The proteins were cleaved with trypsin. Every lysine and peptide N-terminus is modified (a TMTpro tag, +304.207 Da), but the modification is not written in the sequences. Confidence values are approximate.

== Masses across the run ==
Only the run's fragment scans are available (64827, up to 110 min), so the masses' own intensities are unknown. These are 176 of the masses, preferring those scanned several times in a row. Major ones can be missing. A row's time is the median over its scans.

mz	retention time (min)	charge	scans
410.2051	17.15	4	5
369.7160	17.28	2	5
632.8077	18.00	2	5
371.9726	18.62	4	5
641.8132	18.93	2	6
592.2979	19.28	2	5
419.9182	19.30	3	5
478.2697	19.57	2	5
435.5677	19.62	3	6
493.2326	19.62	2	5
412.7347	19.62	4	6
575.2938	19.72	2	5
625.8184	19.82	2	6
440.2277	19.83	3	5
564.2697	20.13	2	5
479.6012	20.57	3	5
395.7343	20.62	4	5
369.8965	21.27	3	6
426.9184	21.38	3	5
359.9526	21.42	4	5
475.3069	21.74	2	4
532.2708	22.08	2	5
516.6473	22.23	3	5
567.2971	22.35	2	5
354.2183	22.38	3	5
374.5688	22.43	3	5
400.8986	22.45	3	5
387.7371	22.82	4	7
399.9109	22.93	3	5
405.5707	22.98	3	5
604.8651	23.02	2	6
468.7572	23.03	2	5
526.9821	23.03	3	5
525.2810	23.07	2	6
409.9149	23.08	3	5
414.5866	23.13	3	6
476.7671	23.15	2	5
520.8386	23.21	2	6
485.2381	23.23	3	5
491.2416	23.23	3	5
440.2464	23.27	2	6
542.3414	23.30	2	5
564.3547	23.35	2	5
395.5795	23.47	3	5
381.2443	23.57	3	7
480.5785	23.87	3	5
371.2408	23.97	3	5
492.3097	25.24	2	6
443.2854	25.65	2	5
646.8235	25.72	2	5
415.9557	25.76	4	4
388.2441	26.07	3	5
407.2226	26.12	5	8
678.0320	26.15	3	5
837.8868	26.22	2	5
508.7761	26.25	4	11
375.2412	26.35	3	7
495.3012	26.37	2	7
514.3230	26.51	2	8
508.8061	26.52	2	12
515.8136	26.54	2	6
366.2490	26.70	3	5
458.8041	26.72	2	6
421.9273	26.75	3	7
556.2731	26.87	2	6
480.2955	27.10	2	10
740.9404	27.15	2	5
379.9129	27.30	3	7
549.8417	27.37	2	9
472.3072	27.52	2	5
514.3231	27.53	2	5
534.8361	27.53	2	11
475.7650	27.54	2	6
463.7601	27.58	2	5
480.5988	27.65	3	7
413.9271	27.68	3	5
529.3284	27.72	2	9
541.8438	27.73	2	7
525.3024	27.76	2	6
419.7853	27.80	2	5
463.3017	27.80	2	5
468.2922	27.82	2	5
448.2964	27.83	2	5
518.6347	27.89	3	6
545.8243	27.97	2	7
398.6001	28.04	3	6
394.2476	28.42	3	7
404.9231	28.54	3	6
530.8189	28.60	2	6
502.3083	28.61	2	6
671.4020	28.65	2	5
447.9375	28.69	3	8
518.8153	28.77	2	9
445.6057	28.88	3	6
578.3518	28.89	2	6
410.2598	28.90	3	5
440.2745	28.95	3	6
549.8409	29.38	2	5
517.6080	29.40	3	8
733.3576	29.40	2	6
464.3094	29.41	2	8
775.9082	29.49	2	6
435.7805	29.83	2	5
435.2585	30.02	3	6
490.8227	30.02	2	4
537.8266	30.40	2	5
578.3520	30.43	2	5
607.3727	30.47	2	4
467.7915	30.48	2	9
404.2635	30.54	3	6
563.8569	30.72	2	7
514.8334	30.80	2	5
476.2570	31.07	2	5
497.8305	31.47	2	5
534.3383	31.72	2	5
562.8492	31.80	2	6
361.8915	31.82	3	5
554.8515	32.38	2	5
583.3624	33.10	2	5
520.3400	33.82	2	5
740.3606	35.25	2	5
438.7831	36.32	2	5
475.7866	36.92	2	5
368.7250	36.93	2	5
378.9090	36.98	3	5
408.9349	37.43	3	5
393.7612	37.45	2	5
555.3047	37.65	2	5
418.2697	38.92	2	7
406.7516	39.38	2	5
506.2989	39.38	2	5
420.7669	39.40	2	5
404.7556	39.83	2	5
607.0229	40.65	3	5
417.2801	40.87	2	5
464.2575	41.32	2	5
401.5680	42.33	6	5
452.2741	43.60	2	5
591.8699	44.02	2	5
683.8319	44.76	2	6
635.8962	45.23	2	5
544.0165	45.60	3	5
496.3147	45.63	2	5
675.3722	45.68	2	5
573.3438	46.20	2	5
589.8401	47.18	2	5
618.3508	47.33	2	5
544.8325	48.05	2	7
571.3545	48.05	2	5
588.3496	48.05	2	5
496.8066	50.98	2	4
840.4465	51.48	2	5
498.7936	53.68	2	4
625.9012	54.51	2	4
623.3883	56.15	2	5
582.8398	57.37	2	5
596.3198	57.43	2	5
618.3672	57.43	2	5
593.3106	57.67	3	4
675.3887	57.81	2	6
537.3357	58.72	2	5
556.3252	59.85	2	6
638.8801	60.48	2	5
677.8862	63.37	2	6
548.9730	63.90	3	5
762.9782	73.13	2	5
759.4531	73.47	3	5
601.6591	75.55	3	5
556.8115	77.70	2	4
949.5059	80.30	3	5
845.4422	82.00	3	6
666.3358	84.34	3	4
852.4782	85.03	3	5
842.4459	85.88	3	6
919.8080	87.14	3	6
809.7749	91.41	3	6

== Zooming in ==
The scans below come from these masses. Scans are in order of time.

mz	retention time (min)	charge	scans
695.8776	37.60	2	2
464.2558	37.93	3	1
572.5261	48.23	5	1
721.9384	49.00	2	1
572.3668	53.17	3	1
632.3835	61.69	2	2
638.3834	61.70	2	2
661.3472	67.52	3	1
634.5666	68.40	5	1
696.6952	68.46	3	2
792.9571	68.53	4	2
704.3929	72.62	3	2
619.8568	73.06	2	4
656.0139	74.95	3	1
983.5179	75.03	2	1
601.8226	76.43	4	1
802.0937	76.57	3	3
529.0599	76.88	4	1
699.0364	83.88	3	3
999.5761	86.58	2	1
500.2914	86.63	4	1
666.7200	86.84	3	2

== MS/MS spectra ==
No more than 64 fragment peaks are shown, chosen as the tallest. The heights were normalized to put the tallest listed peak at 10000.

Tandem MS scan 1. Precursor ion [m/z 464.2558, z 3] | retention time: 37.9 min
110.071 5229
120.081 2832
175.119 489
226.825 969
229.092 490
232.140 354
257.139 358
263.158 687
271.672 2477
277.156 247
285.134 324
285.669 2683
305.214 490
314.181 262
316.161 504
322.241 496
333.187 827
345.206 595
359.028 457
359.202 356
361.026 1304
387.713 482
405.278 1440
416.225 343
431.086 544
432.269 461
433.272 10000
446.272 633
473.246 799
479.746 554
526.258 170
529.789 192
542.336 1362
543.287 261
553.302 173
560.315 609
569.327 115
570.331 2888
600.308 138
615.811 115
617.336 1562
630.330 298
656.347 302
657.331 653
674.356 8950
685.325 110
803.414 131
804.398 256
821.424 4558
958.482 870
Ions assigned: 175.12: y(1) +R; 232.14: y(2) +G; 333.19: y(3) +T; 446.27: y(4) +L; 560.32: y(5) +N; 617.34: y(6) +G; 674.36: y(7) +G; 821.42: y(8) +F; 958.48: y(9) +H; 479.75: y(9)^2; 433.27: b(1) +Q; 570.33: b(2) +H; 285.67: b(2)^2; 359.20: b(3)^2 +F; 387.71: b(4)^2 +G; 416.23: b(5)^2 +G; 473.25: b(6)^2 +N; 529.79: b(7)^2 +L; 316.16: y(3)-NH3; 543.29: y(5)-NH3; 600.31: y(6)-NH3; 656.35: y(7)-H2O; 657.33: y(7)-NH3; 803.41: y(8)-H2O; 804.40: y(8)-NH3; 553.30: b(2)-NH3; 277.16: b(2)-NH3^2; 405.28: a(1); 542.34: a(2); 229.09: int. GGN; 257.14: int. HF-CO; 285.13: int. HF; 110.07: imm(H); 120.08: imm(F); 305.21: tag ion
Hits:
1) QHFGGNLTGR	0.99

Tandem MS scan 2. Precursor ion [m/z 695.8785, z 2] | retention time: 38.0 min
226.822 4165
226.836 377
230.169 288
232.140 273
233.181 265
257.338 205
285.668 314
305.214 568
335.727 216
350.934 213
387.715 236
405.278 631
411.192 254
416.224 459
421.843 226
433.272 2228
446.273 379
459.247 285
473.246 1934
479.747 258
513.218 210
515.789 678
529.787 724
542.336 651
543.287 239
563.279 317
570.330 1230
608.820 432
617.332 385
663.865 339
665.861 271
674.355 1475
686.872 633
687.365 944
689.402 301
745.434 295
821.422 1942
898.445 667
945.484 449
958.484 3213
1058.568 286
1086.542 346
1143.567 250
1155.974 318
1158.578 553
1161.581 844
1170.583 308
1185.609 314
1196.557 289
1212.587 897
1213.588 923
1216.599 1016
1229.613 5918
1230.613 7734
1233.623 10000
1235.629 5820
Same neutral mass as scan 1, at another charge and at about the same time. The peaks in common include that scan's b(7)^2, y(2), y(4), y(6), y(7), y(8), y(9) and y(9)^2.
Ions assigned: 232.14: y(2) +GR; 446.27: y(4) +LT; 617.33: y(6) +GN; 674.36: y(7) +G; 821.42: y(8) +F; 958.48: y(9) +H; 479.75: y(9)^2; 433.27: b(1) +Q; 570.33: b(2) +H; 416.22: b(5)^2 +FGG; 945.48: b(6) +N; 473.25: b(6)^2; 1058.57: b(7) +L; 529.79: b(7)^2; 608.82: b(9)^2 +TG; 543.29: y(5)-NH3; 405.28: a(1); 542.34: a(2); 689.40: a(3); 686.87: prec-H2O^2; 687.37: prec-NH3^2; 305.21: tag ion
Hits:
1) QHFGGNLTGR	0.99

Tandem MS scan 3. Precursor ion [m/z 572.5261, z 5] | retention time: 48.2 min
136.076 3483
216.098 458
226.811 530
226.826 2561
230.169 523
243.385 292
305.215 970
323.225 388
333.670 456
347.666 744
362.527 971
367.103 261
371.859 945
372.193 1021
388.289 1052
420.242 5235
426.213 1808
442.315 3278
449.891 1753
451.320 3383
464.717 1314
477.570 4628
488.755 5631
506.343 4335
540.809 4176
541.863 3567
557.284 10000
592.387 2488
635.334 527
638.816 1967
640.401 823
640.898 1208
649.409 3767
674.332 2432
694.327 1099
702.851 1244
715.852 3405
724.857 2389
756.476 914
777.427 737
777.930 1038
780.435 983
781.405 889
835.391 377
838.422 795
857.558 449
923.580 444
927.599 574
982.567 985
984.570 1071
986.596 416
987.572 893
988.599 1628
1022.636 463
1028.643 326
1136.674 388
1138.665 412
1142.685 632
Ions assigned: 451.32: y(1) +K; 442.32: y(2)^2 +K; 506.34: y(3)^2 +Q; 541.86: y(4)^2 +A; 592.39: y(5)^2 +T; 649.41: y(6)^2 +N; 756.48: y(8)^2 +TL; 420.24: b(1) +D; 488.76: b(6)^2; 557.28: b(7)^2 +H; 371.86: b(7)^3; 638.82: b(8)^2 +Y; 426.21: b(8)^3; 674.33: b(9)^2 +A; 449.89: b(9)^3; 724.86: b(10)^2 +T; 781.41: b(11)^2 +L; 838.42: b(12)^2 +N; 640.40: y(6)-H2O^2; 640.90: y(6)-NH3^2; 715.85: b(10)-H2O^2; 216.10: int. NT; 136.08: imm(Y); 305.22: tag ion; 372.19: b(7)^3 iso1
Hits:
1) DLRDGDHYATLNTAQKK	0.99

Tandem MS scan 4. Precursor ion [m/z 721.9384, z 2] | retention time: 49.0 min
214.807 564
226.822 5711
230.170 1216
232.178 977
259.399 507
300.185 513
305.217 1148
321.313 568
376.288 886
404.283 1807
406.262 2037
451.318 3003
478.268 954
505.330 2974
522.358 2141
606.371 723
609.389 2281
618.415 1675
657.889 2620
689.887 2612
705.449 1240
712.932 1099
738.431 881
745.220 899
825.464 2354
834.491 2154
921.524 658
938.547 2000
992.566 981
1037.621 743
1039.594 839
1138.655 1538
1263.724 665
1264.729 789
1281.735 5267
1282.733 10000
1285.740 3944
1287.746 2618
Ions assigned: 451.32: y(1) +K; 522.36: y(2) +A; 609.39: y(3) +S; 738.43: y(4) +E; 825.46: y(5) +S; 938.55: y(6) +I; 1037.62: y(7) +V; 406.26: b(1) +T; 505.33: b(2) +V; 618.42: b(3) +I; 705.45: b(4) +S; 834.49: b(5) +E; 921.52: b(6) +S; 992.57: b(7) +A; 712.93: prec-H2O^2; 305.22: tag ion
Hits:
1) TVISESAK	0.99

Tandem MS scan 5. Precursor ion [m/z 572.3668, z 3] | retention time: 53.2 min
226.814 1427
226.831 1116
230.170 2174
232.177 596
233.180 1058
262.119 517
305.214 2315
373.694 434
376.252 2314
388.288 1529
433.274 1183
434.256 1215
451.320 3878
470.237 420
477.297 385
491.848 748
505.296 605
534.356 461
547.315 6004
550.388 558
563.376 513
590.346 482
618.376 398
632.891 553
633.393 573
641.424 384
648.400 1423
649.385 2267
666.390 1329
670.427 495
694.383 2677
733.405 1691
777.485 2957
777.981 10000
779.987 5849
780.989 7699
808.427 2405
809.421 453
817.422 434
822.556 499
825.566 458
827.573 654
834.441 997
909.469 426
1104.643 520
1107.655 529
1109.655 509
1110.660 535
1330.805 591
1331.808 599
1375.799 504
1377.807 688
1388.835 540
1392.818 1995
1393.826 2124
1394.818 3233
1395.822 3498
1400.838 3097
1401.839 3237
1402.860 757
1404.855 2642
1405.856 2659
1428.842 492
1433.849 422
Ions assigned: 451.32: y(1) +K; 550.39: y(2) +V; 491.85: y(3)^2 +K; 641.42: y(6)^2 +ALD; 434.26: b(1) +E; 505.30: b(2) +A; 618.38: b(3) +L; 733.41: b(4) +D; 632.89: b(6)^2 +KV; 477.30: a(2); 305.21: tag ion; 633.39: b(6)^2 iso1
Hits:
1) EALDKVK	0.90

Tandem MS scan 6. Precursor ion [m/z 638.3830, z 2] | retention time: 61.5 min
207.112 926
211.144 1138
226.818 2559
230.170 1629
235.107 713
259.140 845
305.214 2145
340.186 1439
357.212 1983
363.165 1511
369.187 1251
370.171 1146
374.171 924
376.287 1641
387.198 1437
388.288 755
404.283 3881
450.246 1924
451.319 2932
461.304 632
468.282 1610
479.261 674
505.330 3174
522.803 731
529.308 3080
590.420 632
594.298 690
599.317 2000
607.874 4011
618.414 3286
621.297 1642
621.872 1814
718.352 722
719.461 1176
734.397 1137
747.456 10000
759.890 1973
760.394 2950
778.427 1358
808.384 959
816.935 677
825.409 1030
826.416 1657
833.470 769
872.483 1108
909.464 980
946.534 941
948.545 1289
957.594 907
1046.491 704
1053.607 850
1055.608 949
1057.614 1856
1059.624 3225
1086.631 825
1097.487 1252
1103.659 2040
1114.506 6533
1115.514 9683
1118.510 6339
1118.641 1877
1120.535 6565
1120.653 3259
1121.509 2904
Ions assigned: no assignments
Hits: no peptide assigned

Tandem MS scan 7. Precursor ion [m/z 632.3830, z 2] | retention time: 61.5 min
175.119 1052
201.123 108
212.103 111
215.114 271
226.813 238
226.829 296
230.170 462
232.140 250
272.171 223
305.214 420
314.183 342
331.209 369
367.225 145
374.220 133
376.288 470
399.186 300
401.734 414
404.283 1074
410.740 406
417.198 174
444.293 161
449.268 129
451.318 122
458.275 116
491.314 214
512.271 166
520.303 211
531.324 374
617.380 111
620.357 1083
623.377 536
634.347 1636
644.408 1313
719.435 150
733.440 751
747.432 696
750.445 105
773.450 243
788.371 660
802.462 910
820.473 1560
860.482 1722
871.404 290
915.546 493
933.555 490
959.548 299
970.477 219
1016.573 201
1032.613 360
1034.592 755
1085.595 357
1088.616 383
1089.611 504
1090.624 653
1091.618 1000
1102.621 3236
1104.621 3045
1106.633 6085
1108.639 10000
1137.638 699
Ions assigned: 175.12: y(1) +R; 232.14: y(2) +G; 331.21: y(3) +V; 444.29: y(4) +I; 531.32: y(5) +S; 644.41: y(6) +I; 773.45: y(7) +E; 860.48: y(8) +S; 404.28: b(1) +V; 491.31: b(2) +S; 620.36: b(3) +E; 733.44: b(4) +I; 820.47: b(5) +S; 933.56: b(6) +I; 215.11: y(2)-NH3; 314.18: y(3)-NH3; 802.46: b(5)-H2O; 915.55: b(6)-H2O; 376.29: a(1); 623.38: prec-H2O^2; 417.20: int. SEIS; 305.21: tag ion
Hits:
1) VSEISIVGR	0.99
Likely co-fragmented peptide: GSANILVM(ox)PNMEAAR [z=3] - 449.27: b(2); 520.30: b(3); 634.35: b(4); 747.43: b(5); 788.37: y(7)

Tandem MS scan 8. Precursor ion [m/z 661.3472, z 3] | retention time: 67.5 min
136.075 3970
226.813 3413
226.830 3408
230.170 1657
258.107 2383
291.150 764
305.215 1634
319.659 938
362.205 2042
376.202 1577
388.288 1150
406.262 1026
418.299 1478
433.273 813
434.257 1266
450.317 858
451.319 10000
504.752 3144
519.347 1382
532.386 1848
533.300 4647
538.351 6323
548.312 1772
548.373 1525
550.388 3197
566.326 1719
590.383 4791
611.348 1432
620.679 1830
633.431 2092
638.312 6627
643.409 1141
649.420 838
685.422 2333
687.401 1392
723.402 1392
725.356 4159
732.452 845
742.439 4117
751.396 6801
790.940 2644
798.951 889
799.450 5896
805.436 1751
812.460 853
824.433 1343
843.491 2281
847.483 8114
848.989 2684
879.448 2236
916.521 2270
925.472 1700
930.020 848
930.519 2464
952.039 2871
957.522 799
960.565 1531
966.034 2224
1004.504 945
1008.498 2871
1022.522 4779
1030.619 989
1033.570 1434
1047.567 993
Ions assigned: 451.32: y(1) +K; 538.35: y(2) +S; 685.42: y(3) +F; 742.44: y(4) +G; 843.49: y(5) +T; 434.26: b(1) +E; 638.31: b(3) +M(ox)G; 751.40: b(4) +L; 879.45: b(5) +Q; 1008.50: b(6) +E; 687.40: b(4)-CH4SO; 406.26: a(1); 723.40: a(4); 305.22: tag ion
Hits:
1) EM(ox)GLQEMTGFSK	0.99
Likely co-fragmented peptide: TIAAADLPTVGTAGTYR [z=3] - 519.35: b(2); 590.38: b(3); 725.36: y(7); 732.45: b(5); 847.48: b(6); 925.47: y(9); 960.57: b(7); 1022.52: y(10)

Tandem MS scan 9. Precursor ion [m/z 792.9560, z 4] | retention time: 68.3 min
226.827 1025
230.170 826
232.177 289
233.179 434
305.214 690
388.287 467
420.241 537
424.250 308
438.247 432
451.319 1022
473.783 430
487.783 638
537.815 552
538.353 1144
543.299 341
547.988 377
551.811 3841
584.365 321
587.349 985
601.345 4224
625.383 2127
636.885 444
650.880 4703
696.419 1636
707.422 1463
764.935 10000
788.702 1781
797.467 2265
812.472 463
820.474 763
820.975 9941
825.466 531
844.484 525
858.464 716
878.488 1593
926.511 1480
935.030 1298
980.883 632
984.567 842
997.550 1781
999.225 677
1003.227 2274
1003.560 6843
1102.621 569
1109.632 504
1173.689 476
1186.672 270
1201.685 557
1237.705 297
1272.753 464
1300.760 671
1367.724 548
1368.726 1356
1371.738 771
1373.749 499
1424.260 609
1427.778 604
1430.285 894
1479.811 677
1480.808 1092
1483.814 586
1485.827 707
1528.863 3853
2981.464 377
Ions assigned: 451.32: y(1) +K; 538.35: y(2) +S; 625.38: y(3) +S; 696.42: y(4) +A; 797.47: y(5) +T; 926.51: y(6) +E; 997.55: y(7) +A; 820.98: y(10)^2 +PNK; 878.49: y(11)^2 +D; 935.03: y(12)^2 +L; 984.57: y(13)^2 +V; 420.24: b(1) +D; 438.25: b(5)^2; 487.78: b(6)^2 +V; 1102.62: b(7) +Q; 551.81: b(7)^2; 1201.69: b(8) +V; 601.35: b(8)^2; 1300.76: b(9) +V; 650.88: b(9)^2; 707.42: b(10)^2 +L; 1528.86: b(11) +D; 764.94: b(11)^2; 1186.67: b(16)^2; 858.46: b(5)-NH3; 543.30: b(7)-NH3^2; 1173.69: a(8); 1272.75: a(9); 788.70: prec-NH3^4; 844.48: int. PNKAE; 305.21: tag ion
Hits:
1) DREGIVQVVLDPNKAETASSK	0.99

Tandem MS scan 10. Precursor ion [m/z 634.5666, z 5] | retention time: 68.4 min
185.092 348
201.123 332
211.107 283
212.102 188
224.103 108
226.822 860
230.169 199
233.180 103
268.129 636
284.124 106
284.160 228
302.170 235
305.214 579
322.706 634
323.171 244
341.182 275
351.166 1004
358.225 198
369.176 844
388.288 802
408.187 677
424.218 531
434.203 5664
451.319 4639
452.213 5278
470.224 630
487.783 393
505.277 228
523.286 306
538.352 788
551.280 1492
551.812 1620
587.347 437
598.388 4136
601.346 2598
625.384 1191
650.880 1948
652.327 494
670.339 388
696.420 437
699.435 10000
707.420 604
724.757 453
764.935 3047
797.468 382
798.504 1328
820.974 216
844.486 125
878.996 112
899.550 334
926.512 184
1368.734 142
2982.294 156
The same neutral mass as scan 9, in a different charge state and at about the same time. Shared peaks include scan 9's b(11)^2, y(1), y(2), y(3), y(4), y(5), y(6) and y(10)^2.
Ions assigned: 451.32: y(1) +K; 538.35: y(2) +S; 625.38: y(3) +S; 696.42: y(4) +A; 797.47: y(5) +T; 926.51: y(6) +E; 820.97: y(10)^2; 487.78: b(6)^2; 551.81: b(7)^2 +Q; 601.35: b(8)^2 +V; 650.88: b(9)^2 +V; 707.42: b(10)^2 +L; 764.94: b(11)^2 +D; 724.76: b(14)^3 +PNK; 844.49: int. PNKAE; 305.21: tag ion
Hits:
1) DREGIVQVVLDPNKAETASSK	0.99

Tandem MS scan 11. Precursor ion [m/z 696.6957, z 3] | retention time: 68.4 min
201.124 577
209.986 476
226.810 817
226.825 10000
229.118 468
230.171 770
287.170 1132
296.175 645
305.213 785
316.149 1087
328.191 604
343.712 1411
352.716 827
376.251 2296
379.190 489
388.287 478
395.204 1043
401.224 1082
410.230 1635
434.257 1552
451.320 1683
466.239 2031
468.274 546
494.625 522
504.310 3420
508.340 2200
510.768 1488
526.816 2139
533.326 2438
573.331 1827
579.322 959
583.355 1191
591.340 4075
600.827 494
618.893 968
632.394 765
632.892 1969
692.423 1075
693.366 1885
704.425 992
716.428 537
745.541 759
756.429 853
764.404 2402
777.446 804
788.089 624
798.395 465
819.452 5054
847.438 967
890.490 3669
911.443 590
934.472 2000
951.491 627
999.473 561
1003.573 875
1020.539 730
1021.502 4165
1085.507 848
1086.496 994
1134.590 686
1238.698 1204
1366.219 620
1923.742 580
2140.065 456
Ions assigned: 395.20: y(3) +GYR; 466.24: y(4) +A; 579.32: y(5) +I; 693.37: y(6) +N; 764.40: y(7) +A; 911.44: y(8) +M(ox); 1085.51: y(10) +SS; 376.25: b(1) +A; 504.31: b(2) +Q; 591.34: b(3) +S; 704.43: b(4) +L; 819.45: b(5) +D; 890.49: b(6) +A; 1003.57: b(7) +L; 847.44: y(8)-CH4SO; 934.47: y(9)-CH4SO; 1021.50: y(10)-CH4SO; 1134.59: y(11)-CH4SO; 573.33: b(3)-H2O; 316.15: int. SLD; 305.21: tag ion
Hits:
1) AQSLDALSSM(ox)ANIAGYR	0.99

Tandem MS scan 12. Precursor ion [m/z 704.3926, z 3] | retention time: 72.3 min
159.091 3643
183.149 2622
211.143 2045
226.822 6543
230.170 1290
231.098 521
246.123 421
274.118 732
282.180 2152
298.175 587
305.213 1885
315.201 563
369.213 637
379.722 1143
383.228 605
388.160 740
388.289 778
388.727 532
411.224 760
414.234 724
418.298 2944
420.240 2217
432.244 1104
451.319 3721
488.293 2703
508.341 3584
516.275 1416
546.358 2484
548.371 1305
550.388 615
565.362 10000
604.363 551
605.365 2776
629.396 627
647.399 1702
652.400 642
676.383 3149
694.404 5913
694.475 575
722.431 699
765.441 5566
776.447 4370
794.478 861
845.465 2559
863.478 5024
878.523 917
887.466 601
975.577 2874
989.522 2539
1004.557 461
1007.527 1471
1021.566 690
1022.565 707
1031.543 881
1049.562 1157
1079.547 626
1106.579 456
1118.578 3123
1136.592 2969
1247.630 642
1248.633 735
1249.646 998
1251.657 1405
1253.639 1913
Ions assigned: 451.32: y(1) +K; 508.34: y(2) +G; 565.36: y(3) +G; 694.40: y(4) +Q(deam); 765.44: y(5) +A; 383.23: y(5)^2; 878.52: y(6) +L; 975.58: y(7) +P; 488.29: y(7)^2; 418.30: b(1) +I; 546.36: b(2) +Q; 647.40: b(3) +T; 776.45: b(4) +E; 863.48: b(5) +S; 1049.56: b(6) +W; 1136.59: b(7) +S; 629.40: b(3)-H2O; 845.47: b(5)-H2O; 1031.54: b(6)-H2O; 1118.58: b(7)-H2O; 1021.57: a(6); 183.15: int. PL-CO; 211.14: int. PL; 231.10: int. TE; 246.12: int. SW-CO; 274.12: int. SW; 282.18: int. PLA; 298.18: int. SPL; 369.21: int. SPLA; 411.22: int. PLAQ(deam); 159.09: imm(W); 305.21: tag ion; 1022.57: a(6) iso1
Hits:
1) IQTESWSPLAQ(deam)GGK	0.99

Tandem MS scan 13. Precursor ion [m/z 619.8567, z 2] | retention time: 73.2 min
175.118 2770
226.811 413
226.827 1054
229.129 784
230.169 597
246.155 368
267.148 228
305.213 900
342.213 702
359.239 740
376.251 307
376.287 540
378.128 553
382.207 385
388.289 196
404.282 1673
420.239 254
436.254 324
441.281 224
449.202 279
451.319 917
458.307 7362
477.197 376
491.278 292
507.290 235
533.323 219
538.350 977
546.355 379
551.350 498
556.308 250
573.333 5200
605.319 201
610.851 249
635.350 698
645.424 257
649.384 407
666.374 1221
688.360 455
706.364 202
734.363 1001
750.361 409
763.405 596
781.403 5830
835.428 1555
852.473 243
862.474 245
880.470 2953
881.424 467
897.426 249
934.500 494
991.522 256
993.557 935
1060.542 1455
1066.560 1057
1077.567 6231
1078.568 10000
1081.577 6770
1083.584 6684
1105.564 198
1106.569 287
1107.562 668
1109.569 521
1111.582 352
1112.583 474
Ions assigned: 175.12: y(1) +R; 246.16: y(2) +A; 359.24: y(3) +L; 458.31: y(4) +V; 573.33: y(5) +D; 688.36: y(6) +D; 835.43: y(7) +F; 404.28: b(1) +V; 551.35: b(2) +F; 666.37: b(3) +D; 781.40: b(4) +D; 880.47: b(5) +V; 993.56: b(6) +L; 229.13: y(2)-NH3; 342.21: y(3)-NH3; 441.28: y(4)-NH3; 556.31: y(5)-NH3; 376.29: a(1); 852.47: a(5); 610.85: prec-H2O^2; 378.13: int. FDD; 477.20: int. FDDV; 305.21: tag ion
Hits:
1) VFDDVLAR	0.65
2) VFDDVIAR	0.35
The sequence fits with Ile and with Leu.

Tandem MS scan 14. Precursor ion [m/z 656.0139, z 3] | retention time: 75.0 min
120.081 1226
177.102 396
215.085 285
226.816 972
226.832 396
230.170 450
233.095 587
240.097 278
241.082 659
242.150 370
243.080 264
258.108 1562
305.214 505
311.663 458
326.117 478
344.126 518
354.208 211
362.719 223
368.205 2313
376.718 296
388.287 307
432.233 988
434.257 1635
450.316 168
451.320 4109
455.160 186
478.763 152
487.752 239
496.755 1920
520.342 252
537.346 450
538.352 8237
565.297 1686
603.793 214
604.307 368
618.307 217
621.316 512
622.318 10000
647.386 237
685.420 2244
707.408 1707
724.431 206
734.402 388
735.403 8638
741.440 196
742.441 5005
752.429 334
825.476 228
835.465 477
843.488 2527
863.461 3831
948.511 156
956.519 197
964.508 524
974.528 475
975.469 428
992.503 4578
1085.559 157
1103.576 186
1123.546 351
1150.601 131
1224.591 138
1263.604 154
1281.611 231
Compared with scan 8, this peptide measures about 16.00 Da lighter. Shared peaks include that scan's b(1), y(1), y(2), y(3), y(4) and y(5). Moved by the same mass: that scan's b(3) to 622.32, b(4) to 735.40, b(5) to 863.46, b(6) to 992.50.
Ions assigned: 451.32: y(1) +K; 538.35: y(2) +S; 685.42: y(3) +F; 742.44: y(4) +G; 843.49: y(5) +T; 974.53: y(6) +M; 1103.58: y(7) +E; 434.26: b(1) +E; 565.30: b(2) +M; 622.32: b(3) +G; 735.40: b(4) +L; 863.46: b(5) +Q; 992.50: b(6) +E; 1123.55: b(7) +M; 1224.59: b(8) +T; 1281.61: b(9) +G; 520.34: y(2)-H2O; 724.43: y(4)-H2O; 362.72: y(4)-H2O^2; 825.48: y(5)-H2O; 956.52: y(6)-H2O; 478.76: y(6)-H2O^2; 1085.56: y(7)-H2O; 604.31: b(3)-H2O; 975.47: b(6)-NH3; 1263.60: b(9)-H2O; 707.41: a(4); 835.47: a(5); 964.51: a(6); 215.09: int. MT-H2O; 233.10: int. MT; 240.10: int. QE-H2O; 242.15: int. LQ; 258.11: int. QE; 120.08: imm(F); 305.21: tag ion
Hits:
1) EMGLQEMTGFSK	0.99

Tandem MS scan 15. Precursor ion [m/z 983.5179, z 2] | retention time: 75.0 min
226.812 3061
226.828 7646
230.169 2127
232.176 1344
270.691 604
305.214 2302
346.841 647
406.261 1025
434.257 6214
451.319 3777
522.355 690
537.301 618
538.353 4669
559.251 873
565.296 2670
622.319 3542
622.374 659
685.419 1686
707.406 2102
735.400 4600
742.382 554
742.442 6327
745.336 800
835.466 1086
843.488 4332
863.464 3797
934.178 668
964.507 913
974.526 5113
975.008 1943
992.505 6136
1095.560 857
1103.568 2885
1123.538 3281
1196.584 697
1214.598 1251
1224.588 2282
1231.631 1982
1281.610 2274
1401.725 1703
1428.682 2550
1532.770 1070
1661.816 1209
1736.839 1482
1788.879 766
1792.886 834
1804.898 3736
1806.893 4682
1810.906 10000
Same neutral mass as scan 14, at another charge and at about the same time. Shared peaks include that scan's b(9), y(1), y(2), y(3), y(4), y(5), y(6) and y(7).
Ions assigned: 451.32: y(1) +K; 538.35: y(2) +S; 685.42: y(3) +F; 742.44: y(4) +G; 843.49: y(5) +T; 974.53: y(6) +M; 1103.57: y(7) +E; 1231.63: y(8) +Q; 1401.73: y(10) +GL; 1532.77: y(11) +M; 434.26: b(1) +E; 565.30: b(2) +M; 622.32: b(3) +G; 735.40: b(4) +L; 863.46: b(5) +Q; 992.51: b(6) +E; 1123.54: b(7) +M; 1224.59: b(8) +T; 1281.61: b(9) +G; 1428.68: b(10) +F; 1214.60: y(8)-NH3; 406.26: a(1); 537.30: a(2); 707.41: a(4); 835.47: a(5); 964.51: a(6); 975.01: prec-NH3^2; 305.21: tag ion
Hits:
1) EMGLQEMTGFSK	0.99

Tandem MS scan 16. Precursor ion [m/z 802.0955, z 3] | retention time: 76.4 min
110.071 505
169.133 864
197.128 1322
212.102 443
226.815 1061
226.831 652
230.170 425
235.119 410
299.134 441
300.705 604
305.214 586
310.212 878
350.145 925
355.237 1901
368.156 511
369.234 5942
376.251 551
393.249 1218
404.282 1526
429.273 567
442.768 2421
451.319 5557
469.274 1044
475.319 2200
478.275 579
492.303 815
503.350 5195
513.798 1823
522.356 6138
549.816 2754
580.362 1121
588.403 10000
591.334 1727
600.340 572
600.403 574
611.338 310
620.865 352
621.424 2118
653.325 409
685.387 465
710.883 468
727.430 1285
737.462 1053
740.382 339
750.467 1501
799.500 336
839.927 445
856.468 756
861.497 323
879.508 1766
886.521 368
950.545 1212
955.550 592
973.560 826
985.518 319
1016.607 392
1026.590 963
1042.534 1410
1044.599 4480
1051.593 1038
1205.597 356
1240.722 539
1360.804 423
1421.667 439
Ions assigned: 451.32: y(1) +K; 580.36: y(2) +E; 727.43: y(3) +F; 856.47: y(4) +E; 985.52: y(5) +E; 1042.53: y(6) +G; 1205.60: y(7) +Y; 1421.67: y(9) +DT; 404.28: b(1) +V; 503.35: b(2) +V; 600.40: b(3) +P; 737.46: b(4) +H; 369.23: b(4)^2; 442.77: b(5)^2 +F; 492.30: b(6)^2 +V; 549.82: b(7)^2 +D; 600.34: b(8)^2 +T; 591.33: b(8)-H2O^2; 110.07: imm(H); 305.21: tag ion
Hits:
1) VVPHFVDTYGEEFEK	0.99

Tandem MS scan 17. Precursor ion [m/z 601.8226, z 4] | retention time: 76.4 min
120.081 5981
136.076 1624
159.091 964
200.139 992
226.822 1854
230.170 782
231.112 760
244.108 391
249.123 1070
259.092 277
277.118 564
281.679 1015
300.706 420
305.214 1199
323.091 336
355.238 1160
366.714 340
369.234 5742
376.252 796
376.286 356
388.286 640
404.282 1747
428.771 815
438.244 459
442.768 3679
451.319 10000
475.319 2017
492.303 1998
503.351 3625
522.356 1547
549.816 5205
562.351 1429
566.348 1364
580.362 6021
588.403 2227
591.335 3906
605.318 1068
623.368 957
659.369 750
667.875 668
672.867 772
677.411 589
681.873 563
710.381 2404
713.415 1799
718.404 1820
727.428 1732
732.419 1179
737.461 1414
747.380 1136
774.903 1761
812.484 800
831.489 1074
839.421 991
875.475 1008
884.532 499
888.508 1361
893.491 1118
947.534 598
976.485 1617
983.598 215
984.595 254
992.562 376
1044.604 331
Same neutral mass as scan 16, at another charge and at about the same time. Shared peaks include scan 16's b(4), b(4)^2, b(5)^2, b(6)^2, b(7)^2, y(1), y(2) and y(3).
Ions assigned: 451.32: y(1) +K; 580.36: y(2) +E; 727.43: y(3) +F; 404.28: b(1) +V; 503.35: b(2) +V; 737.46: b(4) +PH; 369.23: b(4)^2; 884.53: b(5) +F; 442.77: b(5)^2; 983.60: b(6) +V; 492.30: b(6)^2; 549.82: b(7)^2 +D; 681.87: b(9)^2 +TY; 710.38: b(10)^2 +G; 774.90: b(11)^2 +E; 839.42: b(12)^2 +E; 562.35: y(2)-H2O; 281.68: y(2)-H2O^2; 591.34: b(8)-H2O^2; 672.87: b(9)-H2O^2; 376.29: a(1); 249.12: int. EF-CO; 259.09: int. EE; 277.12: int. EF; 120.08: imm(F); 136.08: imm(Y); 305.21: tag ion; 984.60: b(6) iso1
Hits:
1) VVPHFVDTYGEEFEK	0.99
Likely co-fragmented peptide: ASTLDTVVFDK [z=3] - 566.35: y(2); 677.41: b(4); 713.42: y(3); 812.48: y(4); 893.49: b(6); 992.56: b(7)

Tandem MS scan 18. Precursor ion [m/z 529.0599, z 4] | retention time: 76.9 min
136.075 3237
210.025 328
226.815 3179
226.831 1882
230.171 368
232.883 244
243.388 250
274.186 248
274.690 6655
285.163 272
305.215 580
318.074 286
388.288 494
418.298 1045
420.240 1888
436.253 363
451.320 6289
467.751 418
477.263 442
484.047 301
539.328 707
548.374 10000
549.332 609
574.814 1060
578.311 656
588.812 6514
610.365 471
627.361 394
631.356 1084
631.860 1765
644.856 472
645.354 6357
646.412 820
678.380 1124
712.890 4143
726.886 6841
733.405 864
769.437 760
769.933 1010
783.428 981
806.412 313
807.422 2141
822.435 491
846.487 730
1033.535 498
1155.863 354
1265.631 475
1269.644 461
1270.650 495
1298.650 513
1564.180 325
Ions assigned: 451.32: y(1) +K; 548.37: y(2) +P; 274.69: y(2)^2; 420.24: b(1) +N(deam); 477.26: b(2) +G; 467.75: b(6)^2; 588.81: b(8)^2 +LE; 645.35: b(9)^2 +L; 726.89: b(10)^2 +Y; 783.43: b(11)^2 +L; 136.08: imm(Y); 305.22: tag ion
Hits:
1) N(deam)GVSDRLELYLPK	0.99

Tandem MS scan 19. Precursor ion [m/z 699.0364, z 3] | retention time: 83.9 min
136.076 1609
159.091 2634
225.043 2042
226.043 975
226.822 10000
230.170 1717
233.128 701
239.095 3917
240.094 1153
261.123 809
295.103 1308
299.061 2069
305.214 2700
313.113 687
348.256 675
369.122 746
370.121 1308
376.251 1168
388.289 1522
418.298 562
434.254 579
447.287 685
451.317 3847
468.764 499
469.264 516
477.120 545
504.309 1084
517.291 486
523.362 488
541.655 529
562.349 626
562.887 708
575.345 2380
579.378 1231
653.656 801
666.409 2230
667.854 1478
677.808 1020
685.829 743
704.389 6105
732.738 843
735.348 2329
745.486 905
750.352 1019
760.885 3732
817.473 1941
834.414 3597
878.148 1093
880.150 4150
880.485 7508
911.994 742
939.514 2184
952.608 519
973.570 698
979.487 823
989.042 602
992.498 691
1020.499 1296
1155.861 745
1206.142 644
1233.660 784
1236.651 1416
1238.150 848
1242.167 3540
Ions assigned: 451.32: y(1) +K; 579.38: y(2) +Q; 666.41: y(3) +S; 434.25: b(1) +E; 735.35: b(4) +GDE; 834.41: b(5) +V; 1020.50: b(6) +W; 562.35: y(2)-NH3; 992.50: a(6); 136.08: imm(Y); 159.09: imm(W); 305.21: tag ion
Hits:
1) EGDEVWVYFSQK	0.99

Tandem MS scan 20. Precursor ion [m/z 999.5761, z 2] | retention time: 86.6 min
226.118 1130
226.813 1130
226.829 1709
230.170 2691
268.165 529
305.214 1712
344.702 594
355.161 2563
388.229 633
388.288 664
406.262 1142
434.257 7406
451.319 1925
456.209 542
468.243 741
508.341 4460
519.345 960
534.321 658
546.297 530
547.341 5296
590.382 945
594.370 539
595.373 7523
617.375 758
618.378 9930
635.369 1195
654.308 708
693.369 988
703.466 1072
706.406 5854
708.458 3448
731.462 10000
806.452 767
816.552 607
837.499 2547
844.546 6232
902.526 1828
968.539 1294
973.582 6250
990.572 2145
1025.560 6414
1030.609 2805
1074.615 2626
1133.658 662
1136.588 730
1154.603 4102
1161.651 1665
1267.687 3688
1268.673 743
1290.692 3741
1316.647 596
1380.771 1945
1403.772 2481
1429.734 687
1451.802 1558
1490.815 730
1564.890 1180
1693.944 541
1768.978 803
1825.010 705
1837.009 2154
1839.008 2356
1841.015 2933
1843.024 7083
Ions assigned: 451.32: y(1) +K; 508.34: y(2) +G; 595.37: y(3) +S; 708.46: y(4) +I; 837.50: y(5) +E; 968.54: y(6) +M; 1025.56: y(7) +G; 1154.60: y(8) +E; 1267.69: y(9) +L; 1380.77: y(10) +L; 1451.80: y(11) +A; 1564.89: y(12) +L; 434.26: b(1) +E; 547.34: b(2) +L; 618.38: b(3) +A; 731.46: b(4) +L; 844.55: b(5) +L; 973.58: b(6) +E; 1030.61: b(7) +G; 1161.65: b(8) +M; 1290.69: b(9) +E; 1403.77: b(10) +I; 1490.82: b(11) +S; 1136.59: y(8)-H2O; 406.26: a(1); 519.35: a(2); 590.38: a(3); 703.47: a(4); 816.55: a(5); 1133.66: a(8); 990.57: prec-H2O^2; 305.21: tag ion
Hits:
1) ELALLEGMEISGK	0.99

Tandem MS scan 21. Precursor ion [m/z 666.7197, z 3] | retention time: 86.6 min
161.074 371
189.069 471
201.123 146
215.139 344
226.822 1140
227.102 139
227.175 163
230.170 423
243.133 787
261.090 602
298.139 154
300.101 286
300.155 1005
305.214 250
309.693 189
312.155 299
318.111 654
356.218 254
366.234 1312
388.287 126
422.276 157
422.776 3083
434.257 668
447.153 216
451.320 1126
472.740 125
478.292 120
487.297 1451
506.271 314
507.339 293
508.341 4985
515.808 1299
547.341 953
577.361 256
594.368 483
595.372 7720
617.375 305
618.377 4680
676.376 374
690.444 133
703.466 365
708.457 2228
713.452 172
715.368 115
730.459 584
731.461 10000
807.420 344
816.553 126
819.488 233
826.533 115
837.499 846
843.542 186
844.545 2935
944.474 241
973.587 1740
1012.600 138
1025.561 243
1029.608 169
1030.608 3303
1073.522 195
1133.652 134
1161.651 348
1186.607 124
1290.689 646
The same neutral mass as scan 20, in a different charge state and at about the same time. Shared peaks include that scan's b(8), b(9), y(1), y(2), y(3), y(4), y(5) and y(7).
Ions assigned: 451.32: y(1) +K; 508.34: y(2) +G; 595.37: y(3) +S; 708.46: y(4) +I; 837.50: y(5) +E; 1025.56: y(7) +GM; 434.26: b(1) +E; 547.34: b(2) +L; 618.38: b(3) +A; 731.46: b(4) +L; 844.55: b(5) +L; 973.59: b(6) +E; 1030.61: b(7) +G; 1161.65: b(8) +M; 1290.69: b(9) +E; 577.36: y(3)-H2O; 690.44: y(4)-H2O; 819.49: y(5)-H2O; 713.45: b(4)-H2O; 826.53: b(5)-H2O; 1012.60: b(7)-H2O; 703.47: a(4); 816.55: a(5); 1133.65: a(8); 161.07: int. GM-CO; 189.07: int. GM; 201.12: int. IS; 215.14: int. LE-CO; 227.18: int. LL; 243.13: int. LE; 261.09: int. ME; 300.10: int. EGM-H2O; 300.16: int. LEG; 318.11: int. EGM; 356.22: int. LLE; 447.15: int. EGME; 305.21: tag ion
Hits:
1) ELALLEGMEISGK	0.99

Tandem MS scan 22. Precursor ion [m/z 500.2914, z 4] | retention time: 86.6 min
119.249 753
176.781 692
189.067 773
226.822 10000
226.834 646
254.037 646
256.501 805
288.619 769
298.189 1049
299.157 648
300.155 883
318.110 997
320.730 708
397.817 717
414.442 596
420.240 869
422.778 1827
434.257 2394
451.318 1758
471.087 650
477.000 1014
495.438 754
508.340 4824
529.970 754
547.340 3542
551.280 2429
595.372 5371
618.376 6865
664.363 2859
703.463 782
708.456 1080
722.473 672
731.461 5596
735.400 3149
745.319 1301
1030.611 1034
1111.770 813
Same neutral mass as scan 21, at another charge and at about the same time. The peaks in common include scan 21's b(2), b(3), b(4), b(7), y(1), y(2), y(3) and y(4).
Ions assigned: 451.32: y(1) +K; 508.34: y(2) +G; 595.37: y(3) +S; 298.19: y(3)^2; 708.46: y(4) +I; 434.26: b(1) +E; 547.34: b(2) +L; 618.38: b(3) +A; 731.46: b(4) +L; 1030.61: b(7) +LEG; 703.46: a(4); 189.07: int. GM; 300.16: int. LEG; 318.11: int. EGM
Hits:
1) ELALLEGMEISGK	0.99

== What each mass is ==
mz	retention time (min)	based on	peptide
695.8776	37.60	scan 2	QHFGGNLTGR
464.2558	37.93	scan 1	QHFGGNLTGR
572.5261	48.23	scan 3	DLRDGDHYATLNTAQKK
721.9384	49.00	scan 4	TVISESAK
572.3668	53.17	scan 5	EALDKVK
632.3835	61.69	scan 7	VSEISIVGR
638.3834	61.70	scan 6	no label
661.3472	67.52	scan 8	EM(ox)GLQEMTGFSK
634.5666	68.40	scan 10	DREGIVQVVLDPNKAETASSK
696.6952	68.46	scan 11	AQSLDALSSM(ox)ANIAGYR
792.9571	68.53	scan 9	DREGIVQVVLDPNKAETASSK
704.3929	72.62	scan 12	IQTESWSPLAQ(deam)GGK
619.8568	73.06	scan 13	VFDDVLAR (I or L uncertain)
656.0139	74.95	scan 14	EMGLQEMTGFSK
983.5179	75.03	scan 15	EMGLQEMTGFSK
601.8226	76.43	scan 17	VVPHFVDTYGEEFEK
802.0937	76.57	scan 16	VVPHFVDTYGEEFEK
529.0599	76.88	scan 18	N(deam)GVSDRLELYLPK
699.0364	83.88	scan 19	EGDEVWVYFSQK
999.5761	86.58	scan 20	ELALLEGMEISGK
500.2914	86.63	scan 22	ELALLEGMEISGK
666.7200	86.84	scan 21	ELALLEGMEISGK